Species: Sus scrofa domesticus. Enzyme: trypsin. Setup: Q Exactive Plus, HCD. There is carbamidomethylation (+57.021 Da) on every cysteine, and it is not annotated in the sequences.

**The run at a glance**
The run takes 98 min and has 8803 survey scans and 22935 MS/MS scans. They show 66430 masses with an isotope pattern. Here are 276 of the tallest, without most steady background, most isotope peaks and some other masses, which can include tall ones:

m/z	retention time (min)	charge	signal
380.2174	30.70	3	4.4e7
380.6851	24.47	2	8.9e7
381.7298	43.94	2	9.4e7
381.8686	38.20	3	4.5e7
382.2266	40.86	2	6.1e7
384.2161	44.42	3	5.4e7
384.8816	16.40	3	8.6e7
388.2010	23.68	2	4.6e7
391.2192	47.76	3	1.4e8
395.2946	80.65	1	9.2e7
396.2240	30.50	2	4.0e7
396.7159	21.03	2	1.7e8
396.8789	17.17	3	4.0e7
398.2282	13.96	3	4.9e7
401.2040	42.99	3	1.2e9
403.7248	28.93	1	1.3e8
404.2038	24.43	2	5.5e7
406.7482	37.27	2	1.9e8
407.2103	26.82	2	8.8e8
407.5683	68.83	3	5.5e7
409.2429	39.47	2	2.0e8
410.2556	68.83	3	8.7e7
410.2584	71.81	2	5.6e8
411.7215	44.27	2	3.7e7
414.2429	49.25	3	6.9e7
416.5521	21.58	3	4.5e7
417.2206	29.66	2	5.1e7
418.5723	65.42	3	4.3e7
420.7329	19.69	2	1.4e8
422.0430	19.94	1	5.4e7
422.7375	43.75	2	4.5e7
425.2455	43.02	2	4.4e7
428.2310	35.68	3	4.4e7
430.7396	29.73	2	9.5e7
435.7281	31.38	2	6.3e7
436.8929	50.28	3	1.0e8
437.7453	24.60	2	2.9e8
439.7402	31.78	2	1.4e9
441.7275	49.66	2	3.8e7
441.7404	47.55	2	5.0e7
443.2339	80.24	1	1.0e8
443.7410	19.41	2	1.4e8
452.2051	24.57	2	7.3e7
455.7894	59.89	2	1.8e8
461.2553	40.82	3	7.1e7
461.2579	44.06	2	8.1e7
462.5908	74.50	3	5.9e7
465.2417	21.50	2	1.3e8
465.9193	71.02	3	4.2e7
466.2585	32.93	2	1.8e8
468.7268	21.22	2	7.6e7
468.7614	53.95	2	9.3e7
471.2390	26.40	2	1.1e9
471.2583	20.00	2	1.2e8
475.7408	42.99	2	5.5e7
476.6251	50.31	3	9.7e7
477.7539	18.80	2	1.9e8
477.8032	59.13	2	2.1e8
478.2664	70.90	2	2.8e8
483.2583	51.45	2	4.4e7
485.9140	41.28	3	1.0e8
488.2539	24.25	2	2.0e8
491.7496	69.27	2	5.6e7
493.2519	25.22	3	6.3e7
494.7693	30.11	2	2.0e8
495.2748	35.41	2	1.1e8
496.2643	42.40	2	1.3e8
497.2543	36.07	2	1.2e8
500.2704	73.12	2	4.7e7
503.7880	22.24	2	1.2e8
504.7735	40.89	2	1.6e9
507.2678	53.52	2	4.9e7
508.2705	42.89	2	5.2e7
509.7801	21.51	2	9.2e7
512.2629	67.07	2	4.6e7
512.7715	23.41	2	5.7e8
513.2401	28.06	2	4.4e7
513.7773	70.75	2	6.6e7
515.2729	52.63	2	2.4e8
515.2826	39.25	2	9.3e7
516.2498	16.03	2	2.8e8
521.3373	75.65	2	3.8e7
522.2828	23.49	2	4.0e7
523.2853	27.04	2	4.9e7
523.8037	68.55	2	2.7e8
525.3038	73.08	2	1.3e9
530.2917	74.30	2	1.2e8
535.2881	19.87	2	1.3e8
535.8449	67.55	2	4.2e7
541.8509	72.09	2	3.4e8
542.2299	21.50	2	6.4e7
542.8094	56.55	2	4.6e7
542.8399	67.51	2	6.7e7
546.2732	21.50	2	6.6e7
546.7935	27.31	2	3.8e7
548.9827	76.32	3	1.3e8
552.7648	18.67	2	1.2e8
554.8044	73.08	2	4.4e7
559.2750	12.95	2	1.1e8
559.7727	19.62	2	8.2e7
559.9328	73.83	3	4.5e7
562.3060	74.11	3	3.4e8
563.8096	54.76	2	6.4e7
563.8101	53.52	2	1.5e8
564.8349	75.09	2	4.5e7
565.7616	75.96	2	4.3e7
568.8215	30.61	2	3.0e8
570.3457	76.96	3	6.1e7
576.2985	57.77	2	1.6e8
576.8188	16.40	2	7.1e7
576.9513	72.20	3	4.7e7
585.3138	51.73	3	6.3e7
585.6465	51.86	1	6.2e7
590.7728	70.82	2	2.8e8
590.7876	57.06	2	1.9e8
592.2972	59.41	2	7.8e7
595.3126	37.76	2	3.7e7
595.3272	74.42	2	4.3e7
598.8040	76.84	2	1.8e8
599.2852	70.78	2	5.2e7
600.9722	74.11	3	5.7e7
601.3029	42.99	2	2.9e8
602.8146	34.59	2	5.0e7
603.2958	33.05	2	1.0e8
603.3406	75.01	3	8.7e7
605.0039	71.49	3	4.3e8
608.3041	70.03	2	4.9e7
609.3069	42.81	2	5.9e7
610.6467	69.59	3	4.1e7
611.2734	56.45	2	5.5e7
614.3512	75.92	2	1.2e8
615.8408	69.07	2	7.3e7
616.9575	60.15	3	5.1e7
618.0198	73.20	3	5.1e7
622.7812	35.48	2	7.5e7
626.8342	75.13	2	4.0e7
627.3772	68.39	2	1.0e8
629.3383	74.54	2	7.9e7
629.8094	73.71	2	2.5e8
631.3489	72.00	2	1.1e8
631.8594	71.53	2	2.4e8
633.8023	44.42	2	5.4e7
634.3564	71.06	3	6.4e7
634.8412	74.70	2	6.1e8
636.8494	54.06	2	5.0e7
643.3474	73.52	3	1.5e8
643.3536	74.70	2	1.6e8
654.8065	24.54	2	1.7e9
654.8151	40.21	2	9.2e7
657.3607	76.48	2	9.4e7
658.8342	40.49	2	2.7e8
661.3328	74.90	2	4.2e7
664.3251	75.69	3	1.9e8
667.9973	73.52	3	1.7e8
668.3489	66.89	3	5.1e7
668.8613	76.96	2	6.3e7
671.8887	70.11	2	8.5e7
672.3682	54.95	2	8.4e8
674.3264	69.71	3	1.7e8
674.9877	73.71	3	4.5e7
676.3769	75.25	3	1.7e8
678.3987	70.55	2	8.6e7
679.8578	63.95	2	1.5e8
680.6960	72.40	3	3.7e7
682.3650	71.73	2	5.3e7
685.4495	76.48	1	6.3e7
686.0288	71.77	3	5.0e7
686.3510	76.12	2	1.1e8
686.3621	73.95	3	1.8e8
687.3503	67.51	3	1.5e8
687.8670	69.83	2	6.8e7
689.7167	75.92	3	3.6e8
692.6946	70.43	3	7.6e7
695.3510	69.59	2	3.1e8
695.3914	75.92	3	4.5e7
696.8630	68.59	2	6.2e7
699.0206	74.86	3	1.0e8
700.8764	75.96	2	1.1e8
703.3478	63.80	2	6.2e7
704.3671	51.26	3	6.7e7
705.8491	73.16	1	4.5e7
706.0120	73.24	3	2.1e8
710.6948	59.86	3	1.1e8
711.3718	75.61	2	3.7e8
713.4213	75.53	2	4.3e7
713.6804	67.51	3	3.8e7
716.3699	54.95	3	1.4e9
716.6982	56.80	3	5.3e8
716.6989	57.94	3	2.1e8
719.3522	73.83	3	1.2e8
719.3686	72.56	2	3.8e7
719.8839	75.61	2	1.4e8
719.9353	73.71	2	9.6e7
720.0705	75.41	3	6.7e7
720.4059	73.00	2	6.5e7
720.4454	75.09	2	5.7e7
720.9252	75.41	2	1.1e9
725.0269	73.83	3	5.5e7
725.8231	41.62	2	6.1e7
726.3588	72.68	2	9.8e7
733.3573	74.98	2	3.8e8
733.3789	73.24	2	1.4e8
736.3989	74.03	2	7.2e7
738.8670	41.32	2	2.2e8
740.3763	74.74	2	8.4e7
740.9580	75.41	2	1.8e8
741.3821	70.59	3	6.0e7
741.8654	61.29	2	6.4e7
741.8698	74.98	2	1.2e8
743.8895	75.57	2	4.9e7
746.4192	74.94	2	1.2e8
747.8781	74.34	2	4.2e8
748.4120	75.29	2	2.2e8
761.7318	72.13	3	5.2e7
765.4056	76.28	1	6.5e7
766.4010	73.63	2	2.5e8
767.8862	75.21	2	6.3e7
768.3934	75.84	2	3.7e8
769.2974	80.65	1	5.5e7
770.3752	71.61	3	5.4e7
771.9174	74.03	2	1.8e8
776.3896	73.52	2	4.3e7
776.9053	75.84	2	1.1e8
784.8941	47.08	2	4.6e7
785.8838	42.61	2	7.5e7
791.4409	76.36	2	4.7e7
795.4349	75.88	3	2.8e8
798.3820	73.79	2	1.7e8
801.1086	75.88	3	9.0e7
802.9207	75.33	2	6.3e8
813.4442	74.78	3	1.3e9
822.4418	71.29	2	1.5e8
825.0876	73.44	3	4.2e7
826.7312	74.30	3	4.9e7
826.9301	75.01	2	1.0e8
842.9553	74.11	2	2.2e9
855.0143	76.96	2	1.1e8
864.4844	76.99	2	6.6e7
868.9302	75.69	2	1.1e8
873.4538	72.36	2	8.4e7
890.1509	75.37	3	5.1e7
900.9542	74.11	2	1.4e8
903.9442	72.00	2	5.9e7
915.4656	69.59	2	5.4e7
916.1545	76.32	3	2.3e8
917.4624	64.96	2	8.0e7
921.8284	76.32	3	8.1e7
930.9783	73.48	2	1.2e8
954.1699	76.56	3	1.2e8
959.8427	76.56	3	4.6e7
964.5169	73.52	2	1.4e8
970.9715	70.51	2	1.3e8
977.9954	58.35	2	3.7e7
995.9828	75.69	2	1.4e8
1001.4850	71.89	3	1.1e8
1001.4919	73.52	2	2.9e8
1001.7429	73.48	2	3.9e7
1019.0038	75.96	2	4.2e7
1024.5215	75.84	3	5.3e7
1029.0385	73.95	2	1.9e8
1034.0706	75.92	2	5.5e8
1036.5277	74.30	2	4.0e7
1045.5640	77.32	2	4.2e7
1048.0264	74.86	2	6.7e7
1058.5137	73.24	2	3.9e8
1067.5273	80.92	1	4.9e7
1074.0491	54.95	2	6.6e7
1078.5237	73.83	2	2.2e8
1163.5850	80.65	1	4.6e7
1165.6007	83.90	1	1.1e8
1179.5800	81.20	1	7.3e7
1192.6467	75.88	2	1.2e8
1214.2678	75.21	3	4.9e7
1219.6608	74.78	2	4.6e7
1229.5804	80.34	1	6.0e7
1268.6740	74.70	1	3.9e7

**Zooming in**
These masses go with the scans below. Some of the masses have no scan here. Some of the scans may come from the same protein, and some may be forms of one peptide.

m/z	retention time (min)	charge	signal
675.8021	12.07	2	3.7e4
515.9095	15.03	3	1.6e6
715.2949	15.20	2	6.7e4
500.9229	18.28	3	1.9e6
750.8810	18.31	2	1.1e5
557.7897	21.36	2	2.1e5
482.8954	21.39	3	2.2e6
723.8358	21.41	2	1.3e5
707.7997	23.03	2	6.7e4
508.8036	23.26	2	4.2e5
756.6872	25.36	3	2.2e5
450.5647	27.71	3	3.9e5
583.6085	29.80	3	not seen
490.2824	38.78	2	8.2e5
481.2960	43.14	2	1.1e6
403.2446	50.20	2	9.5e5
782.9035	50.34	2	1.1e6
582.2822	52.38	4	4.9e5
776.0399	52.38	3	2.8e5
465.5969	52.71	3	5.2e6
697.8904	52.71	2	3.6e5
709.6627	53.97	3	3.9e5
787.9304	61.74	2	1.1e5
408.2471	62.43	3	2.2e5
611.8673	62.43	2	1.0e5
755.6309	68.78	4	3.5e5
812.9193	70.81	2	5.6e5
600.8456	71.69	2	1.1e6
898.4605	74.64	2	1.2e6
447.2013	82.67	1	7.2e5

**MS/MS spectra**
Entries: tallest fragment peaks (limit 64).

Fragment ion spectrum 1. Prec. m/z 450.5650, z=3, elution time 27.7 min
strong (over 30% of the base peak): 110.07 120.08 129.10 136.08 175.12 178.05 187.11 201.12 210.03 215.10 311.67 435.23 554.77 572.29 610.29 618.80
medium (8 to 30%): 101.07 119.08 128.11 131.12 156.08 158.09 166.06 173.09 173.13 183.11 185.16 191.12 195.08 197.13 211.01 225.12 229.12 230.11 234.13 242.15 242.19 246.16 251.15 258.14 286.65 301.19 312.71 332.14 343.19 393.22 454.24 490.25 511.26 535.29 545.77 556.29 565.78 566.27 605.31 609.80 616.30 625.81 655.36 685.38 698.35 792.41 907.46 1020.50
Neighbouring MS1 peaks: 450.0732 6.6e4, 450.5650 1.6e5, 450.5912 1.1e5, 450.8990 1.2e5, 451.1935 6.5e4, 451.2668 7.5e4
Proposed peptides:
1) LQELEDQYRR (90%)
Interpreted peaks:
175.12 y1+
311.67 y4++
490.25 y7++
554.77 y8++
618.80 y9++
242.15 b2+
158.09 y1-NH3+
605.31 y4-NH3+
545.77 y8-H2O++
609.80 y9-H2O++
610.29 y9-NH3++
225.12 b2-NH3+
101.07 imm(Q)
136.08 imm(Y)

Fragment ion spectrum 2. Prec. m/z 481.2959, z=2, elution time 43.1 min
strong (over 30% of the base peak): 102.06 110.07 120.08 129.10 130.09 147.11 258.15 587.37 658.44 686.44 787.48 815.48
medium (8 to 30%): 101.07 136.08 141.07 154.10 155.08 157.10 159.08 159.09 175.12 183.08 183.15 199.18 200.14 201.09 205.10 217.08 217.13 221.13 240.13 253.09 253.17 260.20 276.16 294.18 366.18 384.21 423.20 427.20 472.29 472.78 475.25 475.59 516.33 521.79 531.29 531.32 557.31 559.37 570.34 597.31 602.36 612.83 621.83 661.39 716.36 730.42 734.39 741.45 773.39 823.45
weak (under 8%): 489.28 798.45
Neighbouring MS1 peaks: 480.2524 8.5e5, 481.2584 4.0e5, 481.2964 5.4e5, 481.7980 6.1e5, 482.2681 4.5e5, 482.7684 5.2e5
Proposed peptides:
1) RLVFAVEK (98%)
Interpreted peaks:
147.11 y1+
276.16 y2+
516.33 b4+
587.37 b5+
686.44 b6+
815.48 b7+
129.10 y1-H2O+
130.09 y1-NH3+
258.15 y2-H2O+
253.17 b2-NH3+
570.34 b5-NH3+
798.45 b7-NH3+
559.37 a5+
658.44 a6+
787.48 a7+
472.29 prec-H2O++
472.78 prec-NH3++
102.06 imm(E)
120.08 imm(F)

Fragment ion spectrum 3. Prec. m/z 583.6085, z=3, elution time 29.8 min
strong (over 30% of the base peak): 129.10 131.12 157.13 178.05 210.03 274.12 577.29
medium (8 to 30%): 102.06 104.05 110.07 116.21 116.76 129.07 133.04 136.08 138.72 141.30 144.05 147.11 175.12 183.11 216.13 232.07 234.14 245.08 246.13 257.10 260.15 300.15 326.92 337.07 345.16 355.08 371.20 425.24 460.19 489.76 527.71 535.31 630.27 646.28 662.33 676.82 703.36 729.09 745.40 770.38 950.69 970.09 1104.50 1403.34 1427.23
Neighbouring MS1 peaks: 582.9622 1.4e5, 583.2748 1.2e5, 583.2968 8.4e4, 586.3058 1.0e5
Proposed peptides:
1) LCALDAGQEQQYHSK via the M+1 peak (99%)
Interpreted peaks:
147.11 y1+
234.14 y2+
371.20 y3+
662.33 y5+
1104.50 y9+
274.12 b2+
345.16 b3+
129.10 y1-H2O+
216.13 y2-H2O+
246.13 a2+
300.15 int. ALD
460.19 int. CALD
102.06 imm(E)
110.07 imm(H)
133.04 imm(C(cam))
136.08 imm(Y)

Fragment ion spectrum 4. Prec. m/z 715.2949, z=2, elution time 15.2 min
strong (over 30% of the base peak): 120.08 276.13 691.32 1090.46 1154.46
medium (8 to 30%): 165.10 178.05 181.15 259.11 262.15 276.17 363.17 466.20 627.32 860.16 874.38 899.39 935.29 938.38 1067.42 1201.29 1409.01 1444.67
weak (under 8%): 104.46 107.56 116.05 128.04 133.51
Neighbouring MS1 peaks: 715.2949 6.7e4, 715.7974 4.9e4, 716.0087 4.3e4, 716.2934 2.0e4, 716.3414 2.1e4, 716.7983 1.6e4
Proposed peptides:
1) FQSESCPGAGM(+15.99)SR (99%)
Interpreted peaks:
262.15 y2+
466.20 y4+
691.32 y7+
938.38 y9+
1067.42 y10+
1154.46 y11+
276.13 b2+
363.17 b3+
627.32 y7-CH4SO+
874.38 y9-CH4SO+
1090.46 y11-CH4SO+
259.11 b2-NH3+
120.08 imm(F)

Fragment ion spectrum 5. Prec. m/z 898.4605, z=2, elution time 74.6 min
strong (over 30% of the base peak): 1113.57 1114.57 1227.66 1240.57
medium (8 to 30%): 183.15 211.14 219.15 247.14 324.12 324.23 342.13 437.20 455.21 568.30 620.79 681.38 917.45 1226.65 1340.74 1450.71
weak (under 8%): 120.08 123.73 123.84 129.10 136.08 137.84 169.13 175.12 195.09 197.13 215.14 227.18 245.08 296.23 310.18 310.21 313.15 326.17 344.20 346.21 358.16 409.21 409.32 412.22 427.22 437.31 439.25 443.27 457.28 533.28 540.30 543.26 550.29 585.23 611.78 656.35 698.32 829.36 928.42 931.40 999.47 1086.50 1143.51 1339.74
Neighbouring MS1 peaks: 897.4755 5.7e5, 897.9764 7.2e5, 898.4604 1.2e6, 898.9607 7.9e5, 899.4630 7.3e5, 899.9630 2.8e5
Proposed peptides:
1) VFVPIPGSAVMLCDYK (99%)
Interpreted peaks:
310.18 y2+
585.23 y4+
698.32 y5+
829.36 y6+
928.42 y7+
999.47 y8+
1086.50 y9+
1143.51 y10+
1240.57 y11+
620.79 y11++
1450.71 y13+
247.14 b2+
346.21 b3+
443.27 b4+
129.10 y1-H2O+
611.78 y11-H2O++
219.15 a2+
310.21 int. VPI
344.20 int. FVP
412.22 int. PGSAV
457.28 int. FVPI
543.26 int. PGSAVM
120.08 imm(F)
136.08 imm(Y)

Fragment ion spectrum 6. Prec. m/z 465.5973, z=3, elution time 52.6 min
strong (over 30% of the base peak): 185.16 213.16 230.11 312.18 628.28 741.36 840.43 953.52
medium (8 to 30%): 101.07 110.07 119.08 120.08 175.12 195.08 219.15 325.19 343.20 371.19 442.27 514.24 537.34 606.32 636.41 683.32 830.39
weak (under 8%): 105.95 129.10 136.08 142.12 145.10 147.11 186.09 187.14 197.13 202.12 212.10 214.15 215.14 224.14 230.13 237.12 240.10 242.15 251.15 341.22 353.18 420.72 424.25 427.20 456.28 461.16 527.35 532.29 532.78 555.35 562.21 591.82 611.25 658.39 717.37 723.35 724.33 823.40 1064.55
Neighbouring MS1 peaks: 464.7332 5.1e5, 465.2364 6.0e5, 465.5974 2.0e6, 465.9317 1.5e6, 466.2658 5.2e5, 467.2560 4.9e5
Proposed peptides:
1) VLTQLVLNSDHR (99%)
Interpreted peaks:
175.12 y1+
312.18 y2+
427.20 y3+
514.24 y4+
628.28 y5+
741.36 y6+
371.19 y6++
840.43 y7+
420.72 y7++
953.52 y8+
591.82 y10++
213.16 b2+
442.27 b4+
555.35 b5+
611.25 y5-NH3+
723.35 y6-H2O+
724.33 y6-NH3+
823.40 y7-NH3+
1064.55 y9-NH3+
532.29 y9-H2O++
532.78 y9-NH3++
424.25 b4-H2O+
537.34 b5-H2O+
636.41 b6-H2O+
185.16 a2+
527.35 a5+
187.14 int. LT-CO
197.13 int. LT-H2O
202.12 int. TQ-CO
212.10 int. TQ-H2O
214.15 int. QL-CO
215.14 int. LT
230.11 int. TQ
242.15 int. QL
325.19 int. LTQ-H2O
341.22 int. QLV
343.20 int. LTQ
456.28 int. LTQL
101.07 imm(Q)
110.07 imm(H)

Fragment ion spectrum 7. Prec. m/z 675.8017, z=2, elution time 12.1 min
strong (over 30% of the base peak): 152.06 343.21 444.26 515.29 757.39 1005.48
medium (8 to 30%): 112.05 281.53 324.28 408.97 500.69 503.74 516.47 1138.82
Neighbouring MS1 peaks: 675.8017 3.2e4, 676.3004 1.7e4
Proposed peptides:
1) DTETM(+15.99)NQATPAR (90%)
Interpreted peaks:
343.21 y3+
444.26 y4+
515.29 y5+
757.39 y7+
1005.48 y9+

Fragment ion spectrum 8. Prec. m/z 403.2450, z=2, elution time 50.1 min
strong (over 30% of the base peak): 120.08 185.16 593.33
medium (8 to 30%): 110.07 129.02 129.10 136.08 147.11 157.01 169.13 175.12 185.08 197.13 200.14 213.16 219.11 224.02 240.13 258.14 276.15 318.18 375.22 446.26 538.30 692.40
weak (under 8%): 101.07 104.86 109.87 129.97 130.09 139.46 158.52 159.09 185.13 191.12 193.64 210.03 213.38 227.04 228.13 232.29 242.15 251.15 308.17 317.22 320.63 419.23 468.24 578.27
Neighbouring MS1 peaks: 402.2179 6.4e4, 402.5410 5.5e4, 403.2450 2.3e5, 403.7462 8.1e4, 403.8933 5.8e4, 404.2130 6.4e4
Proposed peptides:
1) LVFAVEK (99%)
Interpreted peaks:
147.11 y1+
276.15 y2+
375.22 y3+
446.26 y4+
593.33 y5+
692.40 y6+
213.16 b2+
129.10 y1-H2O+
130.09 y1-NH3+
258.14 y2-H2O+
185.16 a2+
191.12 int. FA-CO
219.11 int. FA
318.18 int. VFA
120.08 imm(F)

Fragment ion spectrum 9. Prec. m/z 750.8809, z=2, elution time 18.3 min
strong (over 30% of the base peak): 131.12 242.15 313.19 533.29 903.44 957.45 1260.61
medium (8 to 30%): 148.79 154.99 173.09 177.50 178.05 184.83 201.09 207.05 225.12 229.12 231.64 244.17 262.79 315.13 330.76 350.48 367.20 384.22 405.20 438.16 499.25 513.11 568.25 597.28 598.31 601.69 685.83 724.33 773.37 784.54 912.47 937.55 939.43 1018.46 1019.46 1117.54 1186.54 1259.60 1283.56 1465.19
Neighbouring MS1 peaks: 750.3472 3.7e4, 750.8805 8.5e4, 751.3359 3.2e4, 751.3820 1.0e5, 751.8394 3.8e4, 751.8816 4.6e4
Proposed peptides:
1) LQAAVDGPTDKKEE (99%)
Interpreted peaks:
405.20 y3+
533.29 y4+
903.44 y8+
1018.46 y9+
1117.54 y10+
1259.60 y12+
242.15 b2+
313.19 b3+
384.22 b4+
598.31 b6+
685.83 y13-NH3++
225.12 b2-NH3+
367.20 b4-NH3+
1260.61 y12+ 13C

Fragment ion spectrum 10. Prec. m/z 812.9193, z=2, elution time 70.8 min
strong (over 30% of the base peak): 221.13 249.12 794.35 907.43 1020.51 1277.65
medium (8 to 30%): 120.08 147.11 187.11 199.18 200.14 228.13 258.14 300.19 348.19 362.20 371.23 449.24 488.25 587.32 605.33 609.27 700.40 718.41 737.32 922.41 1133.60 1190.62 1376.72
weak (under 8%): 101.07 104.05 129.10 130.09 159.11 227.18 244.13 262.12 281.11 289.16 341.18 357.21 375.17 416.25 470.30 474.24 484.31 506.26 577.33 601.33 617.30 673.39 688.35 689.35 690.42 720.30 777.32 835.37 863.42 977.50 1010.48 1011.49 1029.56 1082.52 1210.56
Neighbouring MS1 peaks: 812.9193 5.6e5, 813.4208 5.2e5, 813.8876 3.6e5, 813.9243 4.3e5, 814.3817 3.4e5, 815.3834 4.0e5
Proposed peptides:
1) TFVSGLLIGQCSSQK (99%)
Interpreted peaks:
147.11 y1+
362.20 y3+
449.24 y4+
609.27 y5+
737.32 y6+
794.35 y7+
907.43 y8+
1020.51 y9+
1133.60 y10+
1190.62 y11+
1277.65 y12+
1376.72 y13+
249.12 b2+
348.19 b3+
605.33 b6+
718.41 b7+
129.10 y1-H2O+
130.09 y1-NH3+
258.14 y2-NH3+
720.30 y6-NH3+
777.32 y7-NH3+
474.24 b5-H2O+
587.32 b6-H2O+
700.40 b7-H2O+
221.13 a2+
577.33 a6+
690.42 a7+
159.11 int. VS-CO
187.11 int. VS
199.18 int. LL-CO
227.18 int. LL
244.13 int. VSG
357.21 int. VSGL
371.23 int. SGLL
101.07 imm(Q)
120.08 imm(F)

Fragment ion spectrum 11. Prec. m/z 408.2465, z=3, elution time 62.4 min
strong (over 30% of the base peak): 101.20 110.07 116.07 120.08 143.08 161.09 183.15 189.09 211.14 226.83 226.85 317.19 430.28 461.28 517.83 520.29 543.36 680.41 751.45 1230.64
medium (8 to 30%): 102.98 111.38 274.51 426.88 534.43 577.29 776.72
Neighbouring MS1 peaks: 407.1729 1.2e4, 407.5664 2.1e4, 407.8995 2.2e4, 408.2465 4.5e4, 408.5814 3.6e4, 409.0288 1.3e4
Proposed peptides:
1) STIAVAHLLAAR (99%)
Interpreted peaks:
317.19 y3+
430.28 y4+
543.36 y5+
680.41 y6+
751.45 y7+
461.28 y9++
517.83 y10++
189.09 b2+
161.09 a2+
143.08 int. AA
110.07 imm(H)

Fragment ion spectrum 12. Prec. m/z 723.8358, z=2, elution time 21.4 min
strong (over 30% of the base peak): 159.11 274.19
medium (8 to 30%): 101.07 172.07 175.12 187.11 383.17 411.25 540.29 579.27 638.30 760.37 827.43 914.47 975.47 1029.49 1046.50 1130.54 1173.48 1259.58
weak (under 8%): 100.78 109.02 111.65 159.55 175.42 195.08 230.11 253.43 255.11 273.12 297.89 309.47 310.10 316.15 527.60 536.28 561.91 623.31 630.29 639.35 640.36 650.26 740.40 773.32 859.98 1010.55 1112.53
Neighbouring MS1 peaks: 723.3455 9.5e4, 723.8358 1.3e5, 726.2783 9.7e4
Proposed peptides:
1) GNTQATNHSFDVR (90%)
Interpreted peaks:
175.12 y1+
274.19 y2+
536.28 y4+
623.31 y5+
760.37 y6+
975.47 y8+
1046.50 y9+
638.30 y11++
172.07 b2+
273.12 b3+
1173.48 b11+
579.27 y10-NH3++
255.11 b3-H2O+
383.17 b4-H2O+
230.11 int. TQ
101.07 imm(Q)

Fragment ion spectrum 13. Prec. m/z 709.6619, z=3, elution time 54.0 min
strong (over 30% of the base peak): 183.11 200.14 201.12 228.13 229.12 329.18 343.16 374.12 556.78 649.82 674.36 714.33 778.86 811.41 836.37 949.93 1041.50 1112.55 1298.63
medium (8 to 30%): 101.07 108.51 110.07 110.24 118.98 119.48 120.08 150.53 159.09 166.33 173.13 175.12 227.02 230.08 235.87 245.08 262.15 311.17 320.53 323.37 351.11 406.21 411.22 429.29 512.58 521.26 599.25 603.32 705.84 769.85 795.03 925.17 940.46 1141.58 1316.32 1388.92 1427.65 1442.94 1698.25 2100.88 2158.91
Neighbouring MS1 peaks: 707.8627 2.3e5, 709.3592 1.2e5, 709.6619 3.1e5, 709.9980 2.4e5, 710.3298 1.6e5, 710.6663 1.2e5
Proposed peptides:
1) LDNLDEEWATEHANQVSR (99%)
Interpreted peaks:
175.12 y1+
262.15 y2+
603.32 y5+
674.36 y6+
811.41 y7+
406.21 y7++
940.46 y8+
1041.50 y9+
521.26 y9++
1112.55 y10+
556.78 y10++
1298.63 y11+
649.82 y11++
1427.65 y12+
714.33 y12++
778.86 y13++
836.37 y14++
949.93 y16++
229.12 b2+
343.16 b3+
769.85 y13-H2O++
201.12 a2+
200.14 int. NL-CO
228.13 int. NL
230.08 int. DN
245.08 int. DE
374.12 int. DEE
101.07 imm(Q)
110.07 imm(H)
159.09 imm(W)

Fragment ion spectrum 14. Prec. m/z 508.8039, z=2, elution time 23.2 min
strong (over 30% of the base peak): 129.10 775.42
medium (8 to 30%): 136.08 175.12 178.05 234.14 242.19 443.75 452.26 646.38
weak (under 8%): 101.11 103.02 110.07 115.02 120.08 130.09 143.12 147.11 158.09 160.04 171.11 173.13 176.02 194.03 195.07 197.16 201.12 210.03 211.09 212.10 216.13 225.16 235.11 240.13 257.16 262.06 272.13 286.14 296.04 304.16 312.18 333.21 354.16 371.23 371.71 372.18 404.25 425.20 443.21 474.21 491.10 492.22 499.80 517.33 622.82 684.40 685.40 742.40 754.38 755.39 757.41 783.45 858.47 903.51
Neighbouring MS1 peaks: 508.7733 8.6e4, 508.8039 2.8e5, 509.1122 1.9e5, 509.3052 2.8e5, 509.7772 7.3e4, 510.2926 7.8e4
Proposed peptides:
1) LKEELAVSK (99%)
Interpreted peaks:
147.11 y1+
234.14 y2+
333.21 y3+
404.25 y4+
517.33 y5+
646.38 y6+
775.42 y7+
903.51 y8+
452.26 y8++
242.19 b2+
371.23 b3+
684.40 b6+
783.45 b7+
129.10 y1-H2O+
130.09 y1-NH3+
216.13 y2-H2O+
757.41 y7-H2O+
443.75 y8-NH3++
225.16 b2-NH3+
499.80 prec-H2O++
143.12 int. AV-CO
171.11 int. AV
354.16 int. EEL-H2O
372.18 int. EEL
443.21 int. EELA
101.11 imm(K)

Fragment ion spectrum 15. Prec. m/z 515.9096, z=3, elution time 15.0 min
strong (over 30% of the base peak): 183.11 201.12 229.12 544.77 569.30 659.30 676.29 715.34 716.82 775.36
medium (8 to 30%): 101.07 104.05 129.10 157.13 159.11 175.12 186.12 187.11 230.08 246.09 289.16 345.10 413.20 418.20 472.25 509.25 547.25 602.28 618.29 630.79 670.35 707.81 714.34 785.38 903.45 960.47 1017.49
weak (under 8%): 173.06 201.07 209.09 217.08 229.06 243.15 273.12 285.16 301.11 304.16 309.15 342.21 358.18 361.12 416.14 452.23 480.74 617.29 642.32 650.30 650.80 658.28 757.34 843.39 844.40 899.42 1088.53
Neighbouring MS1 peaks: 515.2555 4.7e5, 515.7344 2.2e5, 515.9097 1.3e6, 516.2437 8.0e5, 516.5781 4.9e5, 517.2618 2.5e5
Proposed peptides:
1) LDGGDAGGKVEEENR (99%)
Interpreted peaks:
175.12 y1+
289.16 y2+
418.20 y3+
547.25 y4+
676.29 y5+
775.36 y6+
903.45 y7+
452.23 y7++
960.47 y8+
480.74 y8++
1017.49 y9+
509.25 y9++
1088.53 y10+
544.77 y10++
602.28 y11++
630.79 y12++
659.30 y13++
716.82 y14++
229.12 b2+
658.28 y5-H2O+
757.34 y6-H2O+
650.30 y13-H2O++
650.80 y13-NH3++
707.81 y14-H2O++
201.12 a2+
173.06 int. DG
186.12 int. GK
230.08 int. DGG
243.15 int. GGK
301.11 int. GGDA
342.21 int. GGKV
345.10 int. DGGD

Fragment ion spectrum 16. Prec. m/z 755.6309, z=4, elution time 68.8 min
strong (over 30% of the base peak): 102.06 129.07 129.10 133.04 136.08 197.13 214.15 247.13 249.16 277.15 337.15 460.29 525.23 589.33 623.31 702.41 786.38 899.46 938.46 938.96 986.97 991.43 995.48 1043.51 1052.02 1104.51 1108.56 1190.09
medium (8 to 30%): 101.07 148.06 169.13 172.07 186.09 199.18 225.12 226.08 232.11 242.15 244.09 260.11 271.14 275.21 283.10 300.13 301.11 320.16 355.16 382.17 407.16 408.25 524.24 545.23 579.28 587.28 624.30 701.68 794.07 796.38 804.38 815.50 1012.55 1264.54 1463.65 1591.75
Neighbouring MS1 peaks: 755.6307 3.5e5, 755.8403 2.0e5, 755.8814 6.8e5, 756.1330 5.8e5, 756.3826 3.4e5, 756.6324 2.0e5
Proposed peptides:
1) QIENGVYLINGQVKDEDCELLEGQKK (99%)
Interpreted peaks:
275.21 y2+
460.29 y4+
589.33 y5+
702.41 y6+
815.50 y7+
408.25 y7++
1463.65 y12+
1591.75 y13+
796.38 y13++
938.46 y16++
995.48 y17++
1052.02 y18++
701.68 y18+++
1108.56 y19++
1190.09 y20++
242.15 b2+
804.38 b7+
129.10 y1-H2O+
986.97 y17-NH3++
1043.51 y18-NH3++
225.12 b2-NH3+
524.24 b5-H2O+
525.23 b5-NH3+
623.31 b6-H2O+
624.30 b6-NH3+
786.38 b7-H2O+
899.46 b8-H2O+
1012.55 b9-H2O+
101.07 a1+
214.15 a2+
172.07 int. NG
186.09 int. GQ
226.08 int. EN-H2O
244.09 int. EN
249.16 int. YL-CO
271.14 int. NGV
277.15 int. YL
283.10 int. ENG-H2O
300.13 int. NGQ
301.11 int. ENG
320.16 int. GVY
102.06 imm(E)
133.04 imm(C(cam))
136.08 imm(Y)
938.96 y16++ 13C

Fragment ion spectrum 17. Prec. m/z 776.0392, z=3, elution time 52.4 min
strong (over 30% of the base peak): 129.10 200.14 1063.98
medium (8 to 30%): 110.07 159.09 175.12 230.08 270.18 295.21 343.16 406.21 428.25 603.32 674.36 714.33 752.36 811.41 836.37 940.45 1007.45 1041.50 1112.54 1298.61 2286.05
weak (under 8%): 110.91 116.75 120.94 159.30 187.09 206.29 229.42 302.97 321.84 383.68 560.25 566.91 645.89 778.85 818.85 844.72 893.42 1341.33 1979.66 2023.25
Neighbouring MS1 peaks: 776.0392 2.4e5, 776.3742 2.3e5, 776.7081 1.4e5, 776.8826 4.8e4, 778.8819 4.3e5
Compared with scan 13, the neutral mass is about 199.13 Da heavier. The peaks in common include scan 13's y7++, y8+, y9+, y10+, y11+, y12++, y13++ and y14++. Moved by the same mass: that scan's b2+ to 428.25 (b4+ here).
Proposed peptides:
1) AKLDNLDEEWATEHANQVSR (99%)
Interpreted peaks:
175.12 y1+
603.32 y5+
674.36 y6+
811.41 y7+
406.21 y7++
940.45 y8+
1041.50 y9+
1112.54 y10+
1298.61 y11+
714.33 y12++
778.85 y13++
836.37 y14++
1007.45 y17++
1063.98 y18++
752.36 y19+++
200.14 b2+
428.25 b4+
295.21 b3-H2O+
230.08 int. DN
343.16 int. LDN
110.07 imm(H)
159.09 imm(W)

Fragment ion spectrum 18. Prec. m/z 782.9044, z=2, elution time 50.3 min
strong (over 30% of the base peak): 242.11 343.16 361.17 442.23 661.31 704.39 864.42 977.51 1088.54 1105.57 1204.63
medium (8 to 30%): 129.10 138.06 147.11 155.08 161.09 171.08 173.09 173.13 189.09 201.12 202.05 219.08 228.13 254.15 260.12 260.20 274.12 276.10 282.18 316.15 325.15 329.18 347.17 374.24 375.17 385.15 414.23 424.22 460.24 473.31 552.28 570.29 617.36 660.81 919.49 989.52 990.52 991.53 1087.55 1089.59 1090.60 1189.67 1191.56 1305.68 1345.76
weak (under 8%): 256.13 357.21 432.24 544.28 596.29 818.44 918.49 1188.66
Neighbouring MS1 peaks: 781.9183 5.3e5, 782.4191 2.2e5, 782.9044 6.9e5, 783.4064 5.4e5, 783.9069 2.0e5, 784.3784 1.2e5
Proposed peptides:
1) STATVQICSGSVNLK (99%)
Interpreted peaks:
147.11 y1+
260.20 y2+
374.24 y3+
473.31 y4+
617.36 y6+
704.39 y7+
864.42 y8+
977.51 y9+
1105.57 y10+
1204.63 y11+
1305.68 y12+
189.09 b2+
260.12 b3+
361.17 b4+
460.24 b5+
1191.56 b12+
129.10 y1-H2O+
357.21 y3-NH3+
1087.55 y10-H2O+
1088.54 y10-NH3+
544.28 y10-H2O++
171.08 b2-H2O+
242.11 b3-H2O+
343.16 b4-H2O+
442.23 b5-H2O+
570.29 b6-H2O+
161.09 a2+
432.24 a5+
155.08 int. TA-H2O
173.09 int. TA
173.13 int. TV-CO
201.12 int. TV
228.13 int. VQ
274.12 int. IC
329.18 int. TVQ
414.23 int. SVNL
Probably co-isolated: AM(+15.99)GVVVATGVNTEIGK (2+), giving b2+ 219.08, b3+ 276.10, b4+ 375.17, y9+ 918.49, y10+ 989.52

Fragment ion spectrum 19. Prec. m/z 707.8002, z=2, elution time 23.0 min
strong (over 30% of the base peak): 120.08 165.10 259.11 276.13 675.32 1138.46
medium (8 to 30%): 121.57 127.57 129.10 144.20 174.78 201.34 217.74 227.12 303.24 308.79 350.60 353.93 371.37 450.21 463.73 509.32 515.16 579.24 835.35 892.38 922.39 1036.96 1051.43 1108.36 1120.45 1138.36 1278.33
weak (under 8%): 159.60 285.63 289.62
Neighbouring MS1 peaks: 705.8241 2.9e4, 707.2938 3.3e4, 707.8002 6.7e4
Proposed peptides:
1) FQSESCPGAGMSR via the M+1 peak (99%)
Interpreted peaks:
450.21 y4+
675.32 y7+
835.35 y8+
922.39 y9+
1051.43 y10+
1138.46 y11+
276.13 b2+
579.24 b5+
1120.45 y11-H2O+
259.11 b2-NH3+
120.08 imm(F)

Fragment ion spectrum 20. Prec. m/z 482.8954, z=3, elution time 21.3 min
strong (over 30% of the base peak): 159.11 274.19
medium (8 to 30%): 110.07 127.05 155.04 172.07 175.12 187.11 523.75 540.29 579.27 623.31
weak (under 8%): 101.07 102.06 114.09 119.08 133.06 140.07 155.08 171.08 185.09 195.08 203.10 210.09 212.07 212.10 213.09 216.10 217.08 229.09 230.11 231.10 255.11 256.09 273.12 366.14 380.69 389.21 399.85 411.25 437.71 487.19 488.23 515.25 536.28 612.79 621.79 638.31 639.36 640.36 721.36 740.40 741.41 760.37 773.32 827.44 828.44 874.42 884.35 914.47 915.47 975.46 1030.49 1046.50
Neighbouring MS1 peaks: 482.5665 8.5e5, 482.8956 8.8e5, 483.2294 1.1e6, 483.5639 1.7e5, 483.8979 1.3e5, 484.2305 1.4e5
Same neutral mass as scan 12, in a different charge state and at about the same time. The peaks in common include that scan's y1+, y2+, y4+, y5+, y6+, y8+, y9+ and y11++.
Proposed peptides:
1) GNTQATNHSFDVR (99%)
Interpreted peaks:
175.12 y1+
274.19 y2+
389.21 y3+
536.28 y4+
623.31 y5+
760.37 y6+
380.69 y6++
874.42 y7+
437.71 y7++
975.46 y8+
488.23 y8++
1046.50 y9+
523.75 y9++
638.31 y11++
172.07 b2+
273.12 b3+
579.27 y10-NH3++
155.04 b2-NH3+
255.11 b3-H2O+
256.09 b3-NH3+
212.10 int. TQ-H2O
216.10 int. NT
230.11 int. TQ
487.19 int. HSFD
101.07 imm(Q)
110.07 imm(H)
Probably co-isolated: SVETDSSTVEHVR (3+), giving b2+ 187.11, y3+ 411.25, y4+ 540.29, y5+ 639.36, y6+ 740.40, y7+ 827.44, y8+ 914.47

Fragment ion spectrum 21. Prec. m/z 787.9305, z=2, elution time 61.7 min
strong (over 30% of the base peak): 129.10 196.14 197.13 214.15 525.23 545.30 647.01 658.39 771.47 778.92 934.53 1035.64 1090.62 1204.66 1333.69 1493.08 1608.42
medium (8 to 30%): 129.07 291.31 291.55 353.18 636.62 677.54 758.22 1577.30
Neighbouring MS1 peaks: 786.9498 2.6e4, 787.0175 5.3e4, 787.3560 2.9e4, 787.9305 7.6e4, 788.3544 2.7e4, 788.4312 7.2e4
Proposed peptides:
1) QIENGVYLINGQVK (99%)
Interpreted peaks:
545.30 y5+
658.39 y6+
771.47 y7+
934.53 y8+
1090.62 y10+
1204.66 y11+
1333.69 y12+
129.10 y1-H2O+
353.18 b3-H2O+
525.23 b5-NH3+
214.15 a2+
778.92 prec-H2O++

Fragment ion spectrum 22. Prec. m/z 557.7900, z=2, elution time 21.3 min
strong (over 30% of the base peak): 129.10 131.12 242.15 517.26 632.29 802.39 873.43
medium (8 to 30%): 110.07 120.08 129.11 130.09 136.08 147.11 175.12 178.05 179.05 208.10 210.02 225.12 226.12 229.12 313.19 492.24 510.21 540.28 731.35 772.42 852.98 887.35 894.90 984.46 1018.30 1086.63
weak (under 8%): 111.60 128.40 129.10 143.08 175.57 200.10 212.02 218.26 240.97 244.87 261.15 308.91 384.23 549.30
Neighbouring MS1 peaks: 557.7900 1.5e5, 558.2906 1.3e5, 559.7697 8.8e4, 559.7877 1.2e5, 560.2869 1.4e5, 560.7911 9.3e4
Against scan 9, the neutral mass is about 386.18 Da lighter. Shared peaks include scan 9's b2+, b3+ and b4+. Moved by the same mass: scan 9's y4+ to 147.11 (y1+ here), y8+ to 517.26 (y5+ here), y9+ to 632.29 (y6+ here), y10+ to 731.35 (y7+ here), y12+ to 873.43 (y9+ here).
Proposed peptides:
1) LQAAVDGPTDK (99%)
Interpreted peaks:
147.11 y1+
517.26 y5+
632.29 y6+
731.35 y7+
802.39 y8+
873.43 y9+
242.15 b2+
313.19 b3+
384.23 b4+
129.10 y1-H2O+
130.09 y1-NH3+
984.46 y10-NH3+
492.24 y10-H2O++
225.12 b2-NH3+
143.08 int. AA
200.10 int. QA

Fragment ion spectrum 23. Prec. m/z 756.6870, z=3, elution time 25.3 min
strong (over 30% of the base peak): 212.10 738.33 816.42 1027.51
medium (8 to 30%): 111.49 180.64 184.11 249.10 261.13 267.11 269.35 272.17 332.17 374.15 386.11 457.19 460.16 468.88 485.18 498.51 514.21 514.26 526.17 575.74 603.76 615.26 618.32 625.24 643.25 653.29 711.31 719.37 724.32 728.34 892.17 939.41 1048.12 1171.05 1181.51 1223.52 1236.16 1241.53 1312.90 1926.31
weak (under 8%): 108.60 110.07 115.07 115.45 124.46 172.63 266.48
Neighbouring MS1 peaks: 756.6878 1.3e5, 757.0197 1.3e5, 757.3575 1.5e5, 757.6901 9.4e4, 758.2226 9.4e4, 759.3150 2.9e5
Proposed peptides:
1) EHASIDAQSGSGTPNPTTSASPR (90%)
Interpreted peaks:
272.17 y2+
618.32 y6+
719.37 y7+
816.42 y8+
1027.51 y10+
514.26 y10++
267.11 b2+
653.29 b6+
724.32 b7+
939.41 b9+
1241.53 b13+
249.10 b2-H2O+
1223.52 b13-H2O+
184.11 int. PN-CO
212.10 int. PN
110.07 imm(H)

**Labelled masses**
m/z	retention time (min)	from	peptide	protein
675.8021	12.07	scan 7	DTETM(+15.99)NQATPAR	Calcium dependent secretion activator 2 (A0A8D1MGZ0)
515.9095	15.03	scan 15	LDGGDAGGKVEEENR	B-cell receptor-associated protein (A0A480VNC1)
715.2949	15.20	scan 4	FQSESCPGAGM(+15.99)SR	plus-end-directed kinesin ATPase (A0A8D0V1D6)
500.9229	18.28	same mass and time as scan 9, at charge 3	LQAAVDGPTDKKEE	B-cell receptor-associated protein (A0A480VNC1)
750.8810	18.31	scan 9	LQAAVDGPTDKKEE	B-cell receptor-associated protein (A0A480VNC1)
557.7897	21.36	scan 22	LQAAVDGPTDK	B-cell receptor-associated protein (A0A480VNC1)
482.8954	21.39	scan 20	GNTQATNHSFDVR	ODR4
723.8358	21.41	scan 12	GNTQATNHSFDVR	ODR4
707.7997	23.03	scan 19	FQSESCPGAGMSR via the M+1 peak	plus-end-directed kinesin ATPase (A0A8D0V1D6)
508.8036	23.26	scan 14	LKEELAVSK	B-cell receptor-associated protein (A0A480VNC1)
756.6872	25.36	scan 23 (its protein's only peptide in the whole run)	EHASIDAQSGSGTPNPTTSASPR	NAD-dependent protein deacetylase sirtuin-2 (A0A8D1K0T3) (rests on one peptide)
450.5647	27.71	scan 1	LQELEDQYRR	plus-end-directed kinesin ATPase (A0A8D0V1D6)
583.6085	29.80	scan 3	LCALDAGQEQQYHSK via the M+1 peak	Calcium dependent secretion activator 2 (A0A8D1MGZ0)
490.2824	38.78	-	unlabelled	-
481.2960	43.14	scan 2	RLVFAVEK	ODR4
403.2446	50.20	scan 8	LVFAVEK	ODR4
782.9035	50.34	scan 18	STATVQICSGSVNLK	ODR4
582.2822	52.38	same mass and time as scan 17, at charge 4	AKLDNLDEEWATEHANQVSR	ODR4
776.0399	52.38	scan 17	AKLDNLDEEWATEHANQVSR	ODR4
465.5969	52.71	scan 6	VLTQLVLNSDHR	ODR4
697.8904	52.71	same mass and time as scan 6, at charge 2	VLTQLVLNSDHR	ODR4
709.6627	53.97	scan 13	LDNLDEEWATEHANQVSR	ODR4
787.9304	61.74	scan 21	QIENGVYLINGQVK	ODR4
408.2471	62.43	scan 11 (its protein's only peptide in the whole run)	STIAVAHLLAAR	FAM98A (rests on one peptide)
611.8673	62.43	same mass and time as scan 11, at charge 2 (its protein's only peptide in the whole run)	STIAVAHLLAAR	FAM98A (rests on one peptide)
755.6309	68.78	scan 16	QIENGVYLINGQVKDEDCELLEGQKK	ODR4
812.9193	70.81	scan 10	TFVSGLLIGQCSSQK	ODR4
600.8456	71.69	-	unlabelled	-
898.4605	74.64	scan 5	VFVPIPGSAVMLCDYK	ODR4
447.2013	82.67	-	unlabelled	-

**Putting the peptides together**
- Scans 1, 4 and 19: 2 peptides of plus-end-directed kinesin ATPase (A0A8D0V1D6). These scans cover residues 922-931 and 1288-1300 of its 2066 residues.
- Scans 2, 5, 6, 8, 10, 12, 13, 16, 17, 18, 20 and 21: 11 peptides of Protein odr-4 homolog (ODR4, A0A5G2QBT5). These scans cover residues 24-38, 62-81, 110-117, 214-239, 243-282 and 346-361 of its 495 residues.
- Scans 3 and 7: 2 peptides of Calcium dependent secretion activator 2 (A0A8D1MGZ0). These scans cover residues 681-692 and 950-964 of its 1150 residues.
- Scans 9, 14, 15 and 22: 4 peptides of B-cell receptor-associated protein (A0A480VNC1). These scans cover residues 253-267, 276-284 and 318-331 of its 331 residues.